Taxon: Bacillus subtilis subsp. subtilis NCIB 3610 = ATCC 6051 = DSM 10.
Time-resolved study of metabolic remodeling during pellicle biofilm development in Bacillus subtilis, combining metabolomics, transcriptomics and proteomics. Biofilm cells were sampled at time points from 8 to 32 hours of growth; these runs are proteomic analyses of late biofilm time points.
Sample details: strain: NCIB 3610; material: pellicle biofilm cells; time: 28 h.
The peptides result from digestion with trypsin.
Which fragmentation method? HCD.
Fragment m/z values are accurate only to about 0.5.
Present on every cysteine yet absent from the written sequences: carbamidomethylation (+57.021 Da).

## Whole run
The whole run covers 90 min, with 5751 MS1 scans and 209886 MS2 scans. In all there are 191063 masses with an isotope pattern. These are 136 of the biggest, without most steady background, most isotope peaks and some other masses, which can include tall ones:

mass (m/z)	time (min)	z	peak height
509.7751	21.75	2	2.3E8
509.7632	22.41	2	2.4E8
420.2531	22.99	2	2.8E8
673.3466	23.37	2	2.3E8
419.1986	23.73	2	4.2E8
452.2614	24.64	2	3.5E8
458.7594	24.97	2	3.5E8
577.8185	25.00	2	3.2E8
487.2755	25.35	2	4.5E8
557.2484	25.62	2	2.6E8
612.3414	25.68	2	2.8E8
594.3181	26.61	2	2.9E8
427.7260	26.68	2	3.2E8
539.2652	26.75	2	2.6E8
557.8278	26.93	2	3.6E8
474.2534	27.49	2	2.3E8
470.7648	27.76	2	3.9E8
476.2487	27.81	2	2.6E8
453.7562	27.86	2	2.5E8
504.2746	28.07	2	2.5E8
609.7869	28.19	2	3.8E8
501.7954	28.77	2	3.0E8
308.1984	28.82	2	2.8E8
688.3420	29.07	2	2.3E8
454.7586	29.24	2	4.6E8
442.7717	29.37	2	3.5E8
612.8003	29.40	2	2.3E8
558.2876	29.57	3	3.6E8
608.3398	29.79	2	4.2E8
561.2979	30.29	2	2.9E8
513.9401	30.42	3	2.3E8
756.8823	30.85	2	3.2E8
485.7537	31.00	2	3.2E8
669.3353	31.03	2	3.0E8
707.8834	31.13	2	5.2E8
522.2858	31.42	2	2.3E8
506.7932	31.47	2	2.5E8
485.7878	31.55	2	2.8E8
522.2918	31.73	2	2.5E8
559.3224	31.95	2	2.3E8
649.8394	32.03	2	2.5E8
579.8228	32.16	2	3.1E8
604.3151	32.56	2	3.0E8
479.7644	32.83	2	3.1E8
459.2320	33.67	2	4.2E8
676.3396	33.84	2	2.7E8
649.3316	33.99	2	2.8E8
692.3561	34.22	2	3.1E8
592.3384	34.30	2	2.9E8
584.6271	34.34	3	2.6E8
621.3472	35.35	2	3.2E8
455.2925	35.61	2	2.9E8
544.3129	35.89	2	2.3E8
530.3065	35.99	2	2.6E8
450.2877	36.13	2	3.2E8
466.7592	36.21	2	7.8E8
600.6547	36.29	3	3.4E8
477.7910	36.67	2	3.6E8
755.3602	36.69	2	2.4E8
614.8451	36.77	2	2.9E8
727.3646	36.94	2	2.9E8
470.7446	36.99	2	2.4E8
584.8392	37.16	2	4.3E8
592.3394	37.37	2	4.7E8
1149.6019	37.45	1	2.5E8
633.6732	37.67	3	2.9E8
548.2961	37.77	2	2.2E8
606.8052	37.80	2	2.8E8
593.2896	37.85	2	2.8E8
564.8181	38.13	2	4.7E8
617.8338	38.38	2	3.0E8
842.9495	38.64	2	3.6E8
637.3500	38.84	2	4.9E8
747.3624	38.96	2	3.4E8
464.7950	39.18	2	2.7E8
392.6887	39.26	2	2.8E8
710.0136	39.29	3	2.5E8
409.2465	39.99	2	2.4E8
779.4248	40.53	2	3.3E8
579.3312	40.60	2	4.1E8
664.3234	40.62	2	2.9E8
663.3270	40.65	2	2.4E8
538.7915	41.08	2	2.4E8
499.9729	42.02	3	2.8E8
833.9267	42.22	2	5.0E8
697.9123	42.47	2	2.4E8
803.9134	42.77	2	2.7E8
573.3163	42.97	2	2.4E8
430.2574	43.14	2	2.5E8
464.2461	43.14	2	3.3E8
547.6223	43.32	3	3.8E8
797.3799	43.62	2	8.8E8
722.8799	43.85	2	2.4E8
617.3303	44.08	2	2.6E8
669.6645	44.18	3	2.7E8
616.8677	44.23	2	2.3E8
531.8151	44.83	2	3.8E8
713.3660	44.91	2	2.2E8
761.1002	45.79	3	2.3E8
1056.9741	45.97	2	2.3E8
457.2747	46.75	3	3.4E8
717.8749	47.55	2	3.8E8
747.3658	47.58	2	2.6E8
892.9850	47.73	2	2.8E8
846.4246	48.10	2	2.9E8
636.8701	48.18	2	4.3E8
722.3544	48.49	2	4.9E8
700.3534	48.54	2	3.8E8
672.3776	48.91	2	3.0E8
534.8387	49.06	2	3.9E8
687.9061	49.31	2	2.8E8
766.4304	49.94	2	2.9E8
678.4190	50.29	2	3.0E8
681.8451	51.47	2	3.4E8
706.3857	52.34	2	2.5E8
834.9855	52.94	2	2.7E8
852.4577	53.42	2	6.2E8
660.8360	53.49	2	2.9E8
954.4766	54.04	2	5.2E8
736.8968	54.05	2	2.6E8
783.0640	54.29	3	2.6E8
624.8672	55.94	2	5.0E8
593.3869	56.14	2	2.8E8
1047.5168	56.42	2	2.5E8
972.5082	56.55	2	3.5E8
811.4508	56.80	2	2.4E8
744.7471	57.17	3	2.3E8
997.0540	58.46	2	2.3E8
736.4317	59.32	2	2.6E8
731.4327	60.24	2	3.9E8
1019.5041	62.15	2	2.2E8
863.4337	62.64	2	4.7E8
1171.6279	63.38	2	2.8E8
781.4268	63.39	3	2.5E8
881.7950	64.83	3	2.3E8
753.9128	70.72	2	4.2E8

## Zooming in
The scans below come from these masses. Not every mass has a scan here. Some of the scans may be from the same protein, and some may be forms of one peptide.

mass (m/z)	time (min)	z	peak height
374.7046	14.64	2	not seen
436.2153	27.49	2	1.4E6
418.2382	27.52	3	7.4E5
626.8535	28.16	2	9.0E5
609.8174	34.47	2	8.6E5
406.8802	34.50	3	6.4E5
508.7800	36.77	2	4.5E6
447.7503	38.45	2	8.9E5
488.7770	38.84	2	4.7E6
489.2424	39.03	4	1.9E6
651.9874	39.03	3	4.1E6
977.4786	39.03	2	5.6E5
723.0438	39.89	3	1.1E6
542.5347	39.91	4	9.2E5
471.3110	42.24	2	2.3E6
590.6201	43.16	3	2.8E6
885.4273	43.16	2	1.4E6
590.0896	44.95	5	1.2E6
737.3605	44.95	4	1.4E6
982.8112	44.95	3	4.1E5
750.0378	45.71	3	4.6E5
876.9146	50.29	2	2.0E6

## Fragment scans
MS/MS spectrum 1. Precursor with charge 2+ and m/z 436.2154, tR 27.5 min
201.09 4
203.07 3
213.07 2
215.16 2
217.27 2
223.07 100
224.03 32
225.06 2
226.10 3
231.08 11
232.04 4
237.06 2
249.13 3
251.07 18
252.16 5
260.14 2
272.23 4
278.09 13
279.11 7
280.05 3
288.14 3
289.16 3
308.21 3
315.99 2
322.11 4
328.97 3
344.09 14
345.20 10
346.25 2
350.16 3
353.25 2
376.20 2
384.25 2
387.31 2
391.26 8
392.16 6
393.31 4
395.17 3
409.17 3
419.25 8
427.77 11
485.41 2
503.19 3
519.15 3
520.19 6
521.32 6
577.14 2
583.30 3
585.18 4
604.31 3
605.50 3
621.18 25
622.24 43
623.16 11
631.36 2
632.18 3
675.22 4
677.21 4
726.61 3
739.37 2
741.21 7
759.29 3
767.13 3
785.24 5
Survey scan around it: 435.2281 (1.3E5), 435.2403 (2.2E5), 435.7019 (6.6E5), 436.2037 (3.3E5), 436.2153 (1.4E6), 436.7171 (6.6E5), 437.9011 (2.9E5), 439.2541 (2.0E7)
Assignment: SYTELMK
Confidence: fairly high
Competing matches: none in contention
Ion assignments:
- a2, 223.07
- y5, 621.18
- b2, 251.07
- y2, 278.09
- y3, 391.26
- y4, 520.19
- y4-NH3, 503.19
- y2-H2O, 260.14

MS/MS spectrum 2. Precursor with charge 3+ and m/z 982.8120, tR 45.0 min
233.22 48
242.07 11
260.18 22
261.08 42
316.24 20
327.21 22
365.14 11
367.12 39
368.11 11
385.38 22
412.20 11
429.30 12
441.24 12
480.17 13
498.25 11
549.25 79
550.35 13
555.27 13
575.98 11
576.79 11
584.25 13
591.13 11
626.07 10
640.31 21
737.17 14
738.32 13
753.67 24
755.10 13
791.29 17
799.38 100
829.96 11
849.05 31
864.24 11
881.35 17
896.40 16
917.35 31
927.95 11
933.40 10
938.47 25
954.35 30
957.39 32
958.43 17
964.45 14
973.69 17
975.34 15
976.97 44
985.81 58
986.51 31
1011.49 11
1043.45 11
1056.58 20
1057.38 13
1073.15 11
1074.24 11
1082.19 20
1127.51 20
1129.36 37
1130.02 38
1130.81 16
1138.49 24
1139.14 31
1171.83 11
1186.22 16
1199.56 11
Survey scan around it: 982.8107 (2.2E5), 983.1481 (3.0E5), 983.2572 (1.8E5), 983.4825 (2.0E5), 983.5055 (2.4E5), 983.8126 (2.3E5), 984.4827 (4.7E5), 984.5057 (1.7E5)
Assignment: FLAEDITADHHVPAFDRSPYDGFAVR
Confidence: fairly high
Competing matches: none in contention
Ion assignments:
- y14^2, 799.38
- y5, 549.25
- y17^2, 985.81
- a2, 233.22
- prec-H2O^3, 976.97
- b2, 261.08
- y20^2, 1130.02
- y15^2, 849.05
- y16^2, 917.35
- y20^3, 753.67
- y3-H2O, 327.21
- y24^3, 896.40
- y21^2, 1186.22
- y5 iso1, 550.35
- y10^2, 584.25
- y9, 1011.49
- y18^2, 1043.45
- b21^2, 1199.56
- b11^2, 626.07

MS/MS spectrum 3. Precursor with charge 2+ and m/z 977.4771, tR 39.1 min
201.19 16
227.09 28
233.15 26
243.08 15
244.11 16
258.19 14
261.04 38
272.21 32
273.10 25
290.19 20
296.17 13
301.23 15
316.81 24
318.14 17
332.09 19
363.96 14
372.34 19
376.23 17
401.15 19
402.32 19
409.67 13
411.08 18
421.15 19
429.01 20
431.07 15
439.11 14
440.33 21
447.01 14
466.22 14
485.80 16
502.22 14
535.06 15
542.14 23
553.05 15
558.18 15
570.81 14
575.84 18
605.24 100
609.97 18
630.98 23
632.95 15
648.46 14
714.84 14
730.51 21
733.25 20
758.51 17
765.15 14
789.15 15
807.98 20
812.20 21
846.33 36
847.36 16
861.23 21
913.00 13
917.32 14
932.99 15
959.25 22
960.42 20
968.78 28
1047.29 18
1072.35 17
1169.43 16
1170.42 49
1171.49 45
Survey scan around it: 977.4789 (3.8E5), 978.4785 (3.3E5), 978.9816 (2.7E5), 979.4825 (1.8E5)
Assignment: FLAEDITADHHVPAFDR
Confidence: fairly high
Competing matches: none in contention
Ion assignments:
- y5, 605.24
- b2, 261.04
- a2, 233.15
- y2, 290.19
- b3, 332.09
- b2-H2O, 243.08
- b5-H2O, 558.18

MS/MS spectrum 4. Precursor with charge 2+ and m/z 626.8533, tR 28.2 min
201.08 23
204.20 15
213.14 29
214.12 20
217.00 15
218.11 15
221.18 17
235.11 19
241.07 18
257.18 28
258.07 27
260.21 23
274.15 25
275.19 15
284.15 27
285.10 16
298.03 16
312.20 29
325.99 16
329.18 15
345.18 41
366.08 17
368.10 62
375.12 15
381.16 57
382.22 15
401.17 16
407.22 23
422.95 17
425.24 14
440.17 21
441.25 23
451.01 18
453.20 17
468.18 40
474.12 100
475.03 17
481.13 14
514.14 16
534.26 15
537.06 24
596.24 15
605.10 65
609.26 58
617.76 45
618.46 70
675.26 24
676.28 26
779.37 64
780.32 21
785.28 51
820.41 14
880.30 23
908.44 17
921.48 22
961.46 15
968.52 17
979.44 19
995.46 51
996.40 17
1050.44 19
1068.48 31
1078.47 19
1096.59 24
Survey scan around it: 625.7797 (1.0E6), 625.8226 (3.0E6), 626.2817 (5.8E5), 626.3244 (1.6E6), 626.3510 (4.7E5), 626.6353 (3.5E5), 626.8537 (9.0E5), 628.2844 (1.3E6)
Assignment: RTPIPVDEAVR
Confidence: high
Competing matches: none in contention
Ion assignments:
- y4, 474.12
- b7, 779.37
- y7, 785.28
- y9, 995.46
- prec-H2O^2, 617.76
- y3, 345.18
- b4, 468.18
- b2, 258.07
- y2, 274.15
- y10, 1096.59
- b7 iso1, 780.32
- a4, 440.17
- b9, 979.44
- b10, 1078.47
- b2-NH3, 241.07
- y9 iso1, 996.40
- y4 iso1, 475.03
- b8, 908.44
- b9-H2O, 961.46

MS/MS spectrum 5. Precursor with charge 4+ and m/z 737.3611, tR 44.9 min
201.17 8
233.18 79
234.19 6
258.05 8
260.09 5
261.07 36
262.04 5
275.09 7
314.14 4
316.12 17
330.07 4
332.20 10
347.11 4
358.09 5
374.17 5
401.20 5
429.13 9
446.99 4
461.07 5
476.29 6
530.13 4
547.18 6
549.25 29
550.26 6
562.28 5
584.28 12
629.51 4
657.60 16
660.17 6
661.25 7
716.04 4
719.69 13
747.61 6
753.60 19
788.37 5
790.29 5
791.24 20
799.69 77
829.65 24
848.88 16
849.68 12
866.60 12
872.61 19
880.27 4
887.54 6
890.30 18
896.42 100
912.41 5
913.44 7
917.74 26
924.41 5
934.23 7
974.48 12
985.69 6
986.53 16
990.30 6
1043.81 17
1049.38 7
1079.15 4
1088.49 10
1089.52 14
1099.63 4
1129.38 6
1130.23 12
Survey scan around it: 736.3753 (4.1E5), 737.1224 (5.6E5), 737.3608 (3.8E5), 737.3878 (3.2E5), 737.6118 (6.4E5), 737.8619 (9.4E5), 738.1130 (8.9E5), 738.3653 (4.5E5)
The same neutral mass as scan 2, in a different charge state and at about the same time. Shared peaks include scan 2's y5, y10^2, y14^2, y15^2, y16^2, y18^2, y20^3 and y24^3.
Assignment: FLAEDITADHHVPAFDRSPYDGFAVR
Confidence: high
Competing matches: none in contention
Ion assignments:
- y24^3, 896.42
- a2, 233.18
- y14^2, 799.69
- b2, 261.07
- y5, 549.25
- y16^2, 917.74
- y22^3, 829.65
- y21^3, 791.24
- y23^3, 872.61
- y20^3, 753.60
- b16^2 or y24-H2O^3, 890.30
- y18^2, 1043.81
- y15^2, 848.88
- y19^3, 719.69
- y10^2, 584.28
- b3, 332.20
- y5^2, 275.09
- y5 iso1, 550.26
- b4, 461.07
- y8, 924.41
- y19^2, 1079.15
- b3-H2O, 314.14

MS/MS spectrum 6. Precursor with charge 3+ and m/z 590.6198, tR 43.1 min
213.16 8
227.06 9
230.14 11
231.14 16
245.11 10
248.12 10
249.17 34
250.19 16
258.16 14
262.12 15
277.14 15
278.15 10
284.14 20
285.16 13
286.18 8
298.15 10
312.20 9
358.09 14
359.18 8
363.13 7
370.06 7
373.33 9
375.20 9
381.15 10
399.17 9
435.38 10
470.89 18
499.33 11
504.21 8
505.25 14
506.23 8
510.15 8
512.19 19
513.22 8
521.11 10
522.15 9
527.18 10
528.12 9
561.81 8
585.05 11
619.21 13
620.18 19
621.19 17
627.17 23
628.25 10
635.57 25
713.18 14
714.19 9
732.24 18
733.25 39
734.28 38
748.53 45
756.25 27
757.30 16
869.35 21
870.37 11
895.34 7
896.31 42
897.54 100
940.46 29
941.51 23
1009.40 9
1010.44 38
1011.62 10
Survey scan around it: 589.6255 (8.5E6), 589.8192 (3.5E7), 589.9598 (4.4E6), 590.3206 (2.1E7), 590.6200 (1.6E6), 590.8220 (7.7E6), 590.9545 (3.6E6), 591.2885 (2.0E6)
Assignment: QGETEWVALEDSLHR
Confidence: high
Competing matches: none in contention
Ion assignments:
- y8, 940.46
- y6, 756.25
- y5, 627.17
- y7, 869.35
- y4, 512.19
- y8^2, 470.89
- y6 iso1, 757.30
- b6-H2O, 713.18
- y7 iso1, 870.37
- y7^2, 435.38
- y5 iso1, 628.25
- y2, 312.20
- y4 iso1, 513.22
- y3^2, 213.16

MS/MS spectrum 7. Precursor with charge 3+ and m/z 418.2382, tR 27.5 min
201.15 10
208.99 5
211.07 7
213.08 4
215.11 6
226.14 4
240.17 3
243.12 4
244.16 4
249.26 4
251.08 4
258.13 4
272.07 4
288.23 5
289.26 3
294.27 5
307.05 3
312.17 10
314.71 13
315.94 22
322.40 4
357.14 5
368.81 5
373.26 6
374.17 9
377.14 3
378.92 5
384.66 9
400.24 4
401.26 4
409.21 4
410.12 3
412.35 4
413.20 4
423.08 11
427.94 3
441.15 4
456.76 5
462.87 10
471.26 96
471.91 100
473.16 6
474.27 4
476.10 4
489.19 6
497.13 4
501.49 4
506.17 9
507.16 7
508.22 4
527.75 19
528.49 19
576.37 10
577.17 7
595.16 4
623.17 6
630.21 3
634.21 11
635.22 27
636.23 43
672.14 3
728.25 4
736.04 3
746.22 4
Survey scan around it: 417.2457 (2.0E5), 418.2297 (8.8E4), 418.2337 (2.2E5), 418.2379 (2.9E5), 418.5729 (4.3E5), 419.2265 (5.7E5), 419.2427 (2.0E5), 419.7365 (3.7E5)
Assignment: TPIPVDEAVRR
Confidence: high
Competing matches: none in contention
Ion assignments:
- y8^2, 471.26
- y5^2, 315.94
- y9^2, 527.75
- y8^3, 314.71
- y7^2, 423.08
- b3 or b6^2, 312.17
- y10^2, 576.37
- y10^3, 384.66
- b4, 409.21

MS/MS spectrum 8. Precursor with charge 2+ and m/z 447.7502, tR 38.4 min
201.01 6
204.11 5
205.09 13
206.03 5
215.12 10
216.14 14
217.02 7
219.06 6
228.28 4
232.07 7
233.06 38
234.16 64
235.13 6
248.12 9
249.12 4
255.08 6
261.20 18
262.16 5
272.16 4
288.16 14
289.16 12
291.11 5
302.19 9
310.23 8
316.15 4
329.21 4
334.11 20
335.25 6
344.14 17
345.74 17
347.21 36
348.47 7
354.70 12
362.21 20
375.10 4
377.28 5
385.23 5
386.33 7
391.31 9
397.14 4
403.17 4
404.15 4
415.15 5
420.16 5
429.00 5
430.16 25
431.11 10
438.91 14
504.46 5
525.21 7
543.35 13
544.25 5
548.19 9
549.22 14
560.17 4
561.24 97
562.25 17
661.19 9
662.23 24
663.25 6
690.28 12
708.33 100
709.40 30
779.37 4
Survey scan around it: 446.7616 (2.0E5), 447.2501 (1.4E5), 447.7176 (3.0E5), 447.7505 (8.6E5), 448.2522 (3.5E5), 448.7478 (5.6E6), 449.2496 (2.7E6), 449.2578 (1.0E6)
Assignment: DAFLTLSK
Confidence: high
Competing matches: none in contention
Ion assignments:
- y6, 708.33
- y5, 561.24
- y2, 234.16
- y3, 347.21
- y6 iso1, 709.40
- b3, 334.11
- y5 iso1, 562.25
- y2-H2O, 216.14
- prec-H2O^2, 438.91
- y5-H2O, 543.35
- y6^2, 354.70
- b6, 661.19
- b5, 548.19
- b3-H2O, 316.15
- y3-H2O, 329.21
- y7, 779.37

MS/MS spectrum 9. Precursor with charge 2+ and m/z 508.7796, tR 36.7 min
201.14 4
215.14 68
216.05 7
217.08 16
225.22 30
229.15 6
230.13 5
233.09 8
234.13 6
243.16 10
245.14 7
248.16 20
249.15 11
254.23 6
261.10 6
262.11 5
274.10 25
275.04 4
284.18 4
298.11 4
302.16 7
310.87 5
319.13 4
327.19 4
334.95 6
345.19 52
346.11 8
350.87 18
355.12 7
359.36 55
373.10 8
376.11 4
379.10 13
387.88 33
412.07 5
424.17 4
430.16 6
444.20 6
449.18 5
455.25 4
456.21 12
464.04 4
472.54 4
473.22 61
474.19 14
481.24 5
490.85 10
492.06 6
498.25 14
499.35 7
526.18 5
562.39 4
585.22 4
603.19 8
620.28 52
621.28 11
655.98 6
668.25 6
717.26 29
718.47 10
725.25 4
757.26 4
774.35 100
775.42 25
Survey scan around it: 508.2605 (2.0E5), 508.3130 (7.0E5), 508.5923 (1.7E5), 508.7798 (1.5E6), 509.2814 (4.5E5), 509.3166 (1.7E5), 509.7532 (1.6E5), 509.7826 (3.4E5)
Assignment: ELGPFQAVR
Confidence: high
Competing matches: none in contention
Ion assignments:
- y7, 774.35
- a2, 215.14
- y4, 473.22
- y6^2, 359.36
- y5, 620.28
- y3, 345.19
- y7^2, 387.88
- y6, 717.26
- y2, 274.10
- y7 iso1, 775.42
- y4 iso1, 474.19
- b4-H2O, 379.10
- y4-NH3, 456.21
- y5 iso1, 621.28
- b2, 243.16
- b5-H2O, 526.18
- y4-H2O, 455.25
- b7-H2O, 725.25
- y3-H2O, 327.19

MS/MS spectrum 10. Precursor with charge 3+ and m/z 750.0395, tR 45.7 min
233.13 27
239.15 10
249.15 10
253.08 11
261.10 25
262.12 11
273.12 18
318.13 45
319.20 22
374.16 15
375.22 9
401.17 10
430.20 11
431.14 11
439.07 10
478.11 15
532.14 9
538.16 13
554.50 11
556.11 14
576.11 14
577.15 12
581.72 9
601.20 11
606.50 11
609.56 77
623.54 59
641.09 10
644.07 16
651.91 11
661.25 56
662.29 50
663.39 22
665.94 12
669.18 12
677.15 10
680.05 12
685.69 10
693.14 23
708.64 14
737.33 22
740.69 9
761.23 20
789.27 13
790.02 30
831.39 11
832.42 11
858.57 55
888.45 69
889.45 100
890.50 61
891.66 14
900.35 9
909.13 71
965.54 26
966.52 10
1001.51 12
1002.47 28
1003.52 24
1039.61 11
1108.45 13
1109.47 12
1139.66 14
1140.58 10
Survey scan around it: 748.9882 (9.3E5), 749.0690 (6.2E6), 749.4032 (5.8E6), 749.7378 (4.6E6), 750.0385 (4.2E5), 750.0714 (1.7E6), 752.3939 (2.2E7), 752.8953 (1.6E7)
Assignment: FIKDKFGESSNFGEGGTEAVK with an M+1 precursor
Confidence: low
Competing matches: none in contention
Ion assignments:
- y7, 661.25
- a2, 233.13
- b8, 965.54
- b2, 261.10
- b10, 1139.66
- y11, 1108.45
- b19^2, 1001.51
- y11 iso1, 1109.47
- b8 iso1, 966.52
- b10 iso1, 1140.58

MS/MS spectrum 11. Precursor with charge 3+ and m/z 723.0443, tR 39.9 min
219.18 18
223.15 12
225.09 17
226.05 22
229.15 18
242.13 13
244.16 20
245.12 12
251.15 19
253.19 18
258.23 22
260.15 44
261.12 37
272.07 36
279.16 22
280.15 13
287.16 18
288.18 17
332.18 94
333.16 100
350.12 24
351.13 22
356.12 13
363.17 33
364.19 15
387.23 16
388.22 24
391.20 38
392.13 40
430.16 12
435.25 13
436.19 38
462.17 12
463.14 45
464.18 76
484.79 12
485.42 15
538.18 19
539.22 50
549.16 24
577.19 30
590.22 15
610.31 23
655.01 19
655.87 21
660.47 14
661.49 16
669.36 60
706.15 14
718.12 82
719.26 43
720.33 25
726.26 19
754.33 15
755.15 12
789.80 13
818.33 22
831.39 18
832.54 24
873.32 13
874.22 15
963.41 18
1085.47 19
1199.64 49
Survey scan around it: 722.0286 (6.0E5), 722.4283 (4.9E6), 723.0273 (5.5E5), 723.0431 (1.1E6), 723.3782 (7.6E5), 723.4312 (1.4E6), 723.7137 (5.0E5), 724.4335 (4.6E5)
Assignment: ENPVRFEVIDHIGAGAVSEK
Confidence: fairly high
Competing matches: none in contention
Ion assignments:
- y8, 718.12
- b10, 1199.64
- y8 iso1, 719.26
- y3, 363.17
- b15^2, 818.33
- b2-H2O, 226.05
- b2, 244.16
- b6-NH3, 726.26
- y9, 831.39
- y7, 661.49
- b13^2, 754.33
- y6, 590.22
- b14^2, 789.80
- y4, 462.17
- y10^2, 484.79

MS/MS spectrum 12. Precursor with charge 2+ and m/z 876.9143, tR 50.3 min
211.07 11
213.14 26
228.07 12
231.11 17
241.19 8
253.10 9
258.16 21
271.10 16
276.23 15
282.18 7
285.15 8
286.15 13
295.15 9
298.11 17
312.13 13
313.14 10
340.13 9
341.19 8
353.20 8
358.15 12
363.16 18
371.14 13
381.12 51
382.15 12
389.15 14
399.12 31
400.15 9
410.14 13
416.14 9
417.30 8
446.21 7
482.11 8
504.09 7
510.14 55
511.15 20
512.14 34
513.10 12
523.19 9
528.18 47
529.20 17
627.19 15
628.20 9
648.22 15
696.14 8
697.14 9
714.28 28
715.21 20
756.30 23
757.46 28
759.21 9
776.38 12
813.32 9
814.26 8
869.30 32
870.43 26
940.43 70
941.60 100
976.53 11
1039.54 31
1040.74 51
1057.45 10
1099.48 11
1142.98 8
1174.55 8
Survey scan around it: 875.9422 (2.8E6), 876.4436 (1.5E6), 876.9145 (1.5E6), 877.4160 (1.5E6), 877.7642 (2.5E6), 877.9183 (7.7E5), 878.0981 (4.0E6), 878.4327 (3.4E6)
Against scan 6, this peptide measures about 17.02 Da lighter. Shared peaks include that scan's y2, y4, y5, y6, y7 and y8.
Assignment: [Gln->pyro-Glu]-QGETEWVALEDSLHR
Confidence: high
Competing matches: none in contention
Ion assignments:
- y8, 940.43
- b5-H2O, 510.14
- b4-H2O, 381.12
- b5, 528.18
- y4, 512.14
- y7, 869.30
- y9, 1039.54
- b4, 399.12
- b6, 714.28
- y6, 756.30
- b3, 298.11
- b5 iso1, 529.20
- y5, 627.19
- a4, 371.14
- y2, 312.13
- y4 iso1, 513.10
- y2-NH3, 295.15
- b7, 813.32
- b4 iso1, 400.15
- b6-NH3, 697.14
- b6-H2O, 696.14

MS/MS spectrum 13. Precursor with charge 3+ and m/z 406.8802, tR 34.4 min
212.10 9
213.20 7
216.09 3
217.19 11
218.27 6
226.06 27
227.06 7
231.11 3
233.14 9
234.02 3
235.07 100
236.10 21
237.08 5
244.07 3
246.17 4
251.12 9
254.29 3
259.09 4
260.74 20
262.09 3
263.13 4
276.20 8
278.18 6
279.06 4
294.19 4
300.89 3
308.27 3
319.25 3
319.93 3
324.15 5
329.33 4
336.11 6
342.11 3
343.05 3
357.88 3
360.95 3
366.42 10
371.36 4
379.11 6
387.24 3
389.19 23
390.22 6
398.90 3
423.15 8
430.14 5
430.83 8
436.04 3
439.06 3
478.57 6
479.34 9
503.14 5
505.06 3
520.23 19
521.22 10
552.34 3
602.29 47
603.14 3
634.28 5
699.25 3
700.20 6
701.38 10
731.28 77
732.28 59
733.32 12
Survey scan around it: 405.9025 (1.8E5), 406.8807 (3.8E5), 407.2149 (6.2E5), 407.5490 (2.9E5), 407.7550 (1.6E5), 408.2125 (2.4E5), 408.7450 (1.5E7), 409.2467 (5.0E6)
Assignment: DFPKPNPFTR
Confidence: high
Competing matches: none in contention
Ion assignments:
- a2, 235.07
- y6, 731.28
- y4^2, 260.74
- y4, 520.23
- y6^2, 366.42
- y3^2, 212.10
- y2, 276.20
- y3, 423.15
- y5, 634.28
- b2, 263.13
- b6, 699.25

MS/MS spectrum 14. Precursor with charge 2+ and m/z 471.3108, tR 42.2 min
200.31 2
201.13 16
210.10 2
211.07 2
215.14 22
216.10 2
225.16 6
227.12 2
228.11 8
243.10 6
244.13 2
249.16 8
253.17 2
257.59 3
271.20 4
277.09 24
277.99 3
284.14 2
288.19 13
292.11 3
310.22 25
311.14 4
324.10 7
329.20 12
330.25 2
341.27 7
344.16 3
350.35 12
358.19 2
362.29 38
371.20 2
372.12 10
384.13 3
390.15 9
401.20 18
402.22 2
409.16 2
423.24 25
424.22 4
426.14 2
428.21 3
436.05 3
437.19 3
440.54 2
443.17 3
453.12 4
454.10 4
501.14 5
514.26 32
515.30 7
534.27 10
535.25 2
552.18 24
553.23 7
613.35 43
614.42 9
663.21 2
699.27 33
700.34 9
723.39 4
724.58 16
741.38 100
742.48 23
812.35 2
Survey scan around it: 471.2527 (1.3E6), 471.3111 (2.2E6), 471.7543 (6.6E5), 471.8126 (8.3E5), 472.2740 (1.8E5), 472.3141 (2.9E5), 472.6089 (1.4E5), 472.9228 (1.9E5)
Assignment: TVQVLLIR
Confidence: high
Competing matches: none in contention
Ion assignments:
- y6, 741.38
- y5, 613.35
- y4, 514.26
- y6 iso1, 742.48
- y3, 401.20
- b2, 201.13
- y2, 288.19
- b3, 329.20
- y5 iso1, 614.42
- y4 iso1, 515.30
- y6-H2O, 723.39
- b4, 428.21
- y4^2, 257.59
- y6^2, 371.20
- y3 iso1, 402.22

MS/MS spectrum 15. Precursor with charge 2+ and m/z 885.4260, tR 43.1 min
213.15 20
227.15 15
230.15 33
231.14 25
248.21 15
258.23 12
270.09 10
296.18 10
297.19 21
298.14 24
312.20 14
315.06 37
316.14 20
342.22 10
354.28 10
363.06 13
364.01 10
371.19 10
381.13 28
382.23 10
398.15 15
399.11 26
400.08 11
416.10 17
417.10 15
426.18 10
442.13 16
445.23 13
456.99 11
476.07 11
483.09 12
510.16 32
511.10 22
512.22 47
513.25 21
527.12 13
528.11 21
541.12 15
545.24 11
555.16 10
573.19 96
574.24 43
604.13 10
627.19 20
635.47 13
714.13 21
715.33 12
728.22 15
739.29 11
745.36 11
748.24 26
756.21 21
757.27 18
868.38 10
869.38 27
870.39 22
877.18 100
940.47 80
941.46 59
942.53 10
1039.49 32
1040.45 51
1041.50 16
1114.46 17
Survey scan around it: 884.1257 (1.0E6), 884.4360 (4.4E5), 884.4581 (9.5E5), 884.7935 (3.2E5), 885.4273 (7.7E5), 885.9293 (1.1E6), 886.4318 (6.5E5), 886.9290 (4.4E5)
Same neutral mass as scan 6, in a different charge state and at about the same time. The peaks in common include scan 6's y2, y4, y5, y6, y7 and y8.
Assignment: QGETEWVALEDSLHR
Confidence: high
Competing matches: none in contention
Ion assignments:
- prec-NH3^2, 877.18
- y8, 940.47
- y8 iso1, 941.46
- y4, 512.22
- b3, 315.06
- y9, 1039.49
- y7, 869.38
- b4-NH3, 399.11
- b5-NH3, 528.11
- b6-NH3, 714.13
- y6, 756.21
- y4 iso1, 513.25
- y5, 627.19
- b4, 416.10
- b4-H2O, 398.15
- y2, 312.20
- b5-H2O, 527.12
- b6-NH3 iso1, 715.33
- b5, 545.24
- y6-NH3, 739.29

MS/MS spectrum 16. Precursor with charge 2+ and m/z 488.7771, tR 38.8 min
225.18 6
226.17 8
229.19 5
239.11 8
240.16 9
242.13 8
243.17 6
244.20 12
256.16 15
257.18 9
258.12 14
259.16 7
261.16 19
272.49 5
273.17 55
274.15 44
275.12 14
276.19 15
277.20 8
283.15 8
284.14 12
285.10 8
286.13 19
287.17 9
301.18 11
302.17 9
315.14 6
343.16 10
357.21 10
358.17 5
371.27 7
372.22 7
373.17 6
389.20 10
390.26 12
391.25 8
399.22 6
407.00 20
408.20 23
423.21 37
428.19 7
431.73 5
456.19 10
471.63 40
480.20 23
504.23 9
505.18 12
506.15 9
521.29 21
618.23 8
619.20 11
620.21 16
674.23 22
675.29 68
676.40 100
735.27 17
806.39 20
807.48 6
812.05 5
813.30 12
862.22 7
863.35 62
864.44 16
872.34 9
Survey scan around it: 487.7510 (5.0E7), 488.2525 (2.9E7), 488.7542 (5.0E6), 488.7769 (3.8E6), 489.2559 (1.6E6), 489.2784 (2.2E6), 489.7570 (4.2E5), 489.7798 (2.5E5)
Assignment: LGADVLFNK
Confidence: high
Competing matches: none in contention
Ion assignments:
- y8, 863.35
- y8-H2O^2, 423.21
- y3, 408.20
- y4, 521.29
- y7, 806.39
- y2, 261.16
- y6, 735.27
- y8 iso1, 864.44
- y5, 620.21
- y3-H2O, 390.26
- b8-NH3, 813.30
- b5, 456.19
- b4, 357.21
- y4-NH3, 504.23
- b3, 242.13
- a5, 428.19
- y7 iso1, 807.48

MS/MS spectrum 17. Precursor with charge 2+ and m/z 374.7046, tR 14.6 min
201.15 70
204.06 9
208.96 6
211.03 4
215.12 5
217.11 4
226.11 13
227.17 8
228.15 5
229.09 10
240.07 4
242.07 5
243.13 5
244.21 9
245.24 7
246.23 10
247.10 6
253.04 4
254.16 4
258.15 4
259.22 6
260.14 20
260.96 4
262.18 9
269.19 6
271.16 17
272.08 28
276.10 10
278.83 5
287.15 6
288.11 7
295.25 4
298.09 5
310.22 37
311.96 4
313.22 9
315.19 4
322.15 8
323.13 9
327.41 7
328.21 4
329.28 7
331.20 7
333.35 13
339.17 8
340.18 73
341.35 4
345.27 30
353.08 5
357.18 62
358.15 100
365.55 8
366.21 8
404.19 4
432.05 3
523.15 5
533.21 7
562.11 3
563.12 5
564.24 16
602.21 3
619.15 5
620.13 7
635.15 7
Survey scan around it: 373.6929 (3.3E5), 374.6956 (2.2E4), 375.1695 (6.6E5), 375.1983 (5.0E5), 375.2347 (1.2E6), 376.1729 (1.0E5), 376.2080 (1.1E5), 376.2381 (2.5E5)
Assignment: KMGDGIK
Confidence: low
Competing matches: none in contention
Ion assignments:
- b2 or y2, 260.14

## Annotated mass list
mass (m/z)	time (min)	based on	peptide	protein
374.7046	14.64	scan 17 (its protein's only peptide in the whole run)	KMGDGIK (uncertain)	Transglycosylase SLT domain-containing protein (A0A0D1KWU1), if the peptide is right (rests on one peptide)
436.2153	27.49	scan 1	SYTELMK	yhzC
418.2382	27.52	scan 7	TPIPVDEAVRR	moeA
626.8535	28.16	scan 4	RTPIPVDEAVR	moeA
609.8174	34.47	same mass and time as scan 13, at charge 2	DFPKPNPFTR	moeA
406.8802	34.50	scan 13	DFPKPNPFTR	moeA
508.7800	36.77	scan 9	ELGPFQAVR	moeA
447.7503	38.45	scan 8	DAFLTLSK	yhzC
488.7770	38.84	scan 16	LGADVLFNK	moeA
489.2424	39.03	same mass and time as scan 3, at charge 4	FLAEDITADHHVPAFDR	moeA
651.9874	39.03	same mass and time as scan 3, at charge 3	FLAEDITADHHVPAFDR	moeA
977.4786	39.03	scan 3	FLAEDITADHHVPAFDR	moeA
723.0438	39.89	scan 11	ENPVRFEVIDHIGAGAVSEK	moeA
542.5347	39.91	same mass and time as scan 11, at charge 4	ENPVRFEVIDHIGAGAVSEK	moeA
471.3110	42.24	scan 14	TVQVLLIR	moeA
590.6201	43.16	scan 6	QGETEWVALEDSLHR	moeA
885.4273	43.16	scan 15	QGETEWVALEDSLHR	moeA
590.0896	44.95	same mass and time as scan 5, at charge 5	FLAEDITADHHVPAFDRSPYDGFAVR	moeA
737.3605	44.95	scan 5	FLAEDITADHHVPAFDRSPYDGFAVR	moeA
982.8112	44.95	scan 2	FLAEDITADHHVPAFDRSPYDGFAVR	moeA
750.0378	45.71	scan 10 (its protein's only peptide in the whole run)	FIKDKFGESSNFGEGGTEAVK with an M+1 precursor (only a guess)	Transglycosylase SLT domain-containing protein (A0A0D1KWU1), if the peptide is right (rests on one peptide)
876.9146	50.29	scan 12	[Gln->pyro-Glu]-QGETEWVALEDSLHR	moeA

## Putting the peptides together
- Scans 1 and 8: 2 peptides of Uncharacterized protein YhzC (yhzC, O31594). These scans cover residues 6-12 and 61-68 of its 77 residues.
- Scans 2, 3, 4, 5, 6, 7, 9, 11, 12, 13, 14, 15 and 16: 10 peptides of Molybdopterin molybdenumtransferase (moeA, O31703). These scans cover residues 5-16, 23-63, 73-101, 276-284, 346-355 and 405-412 of its 430 residues.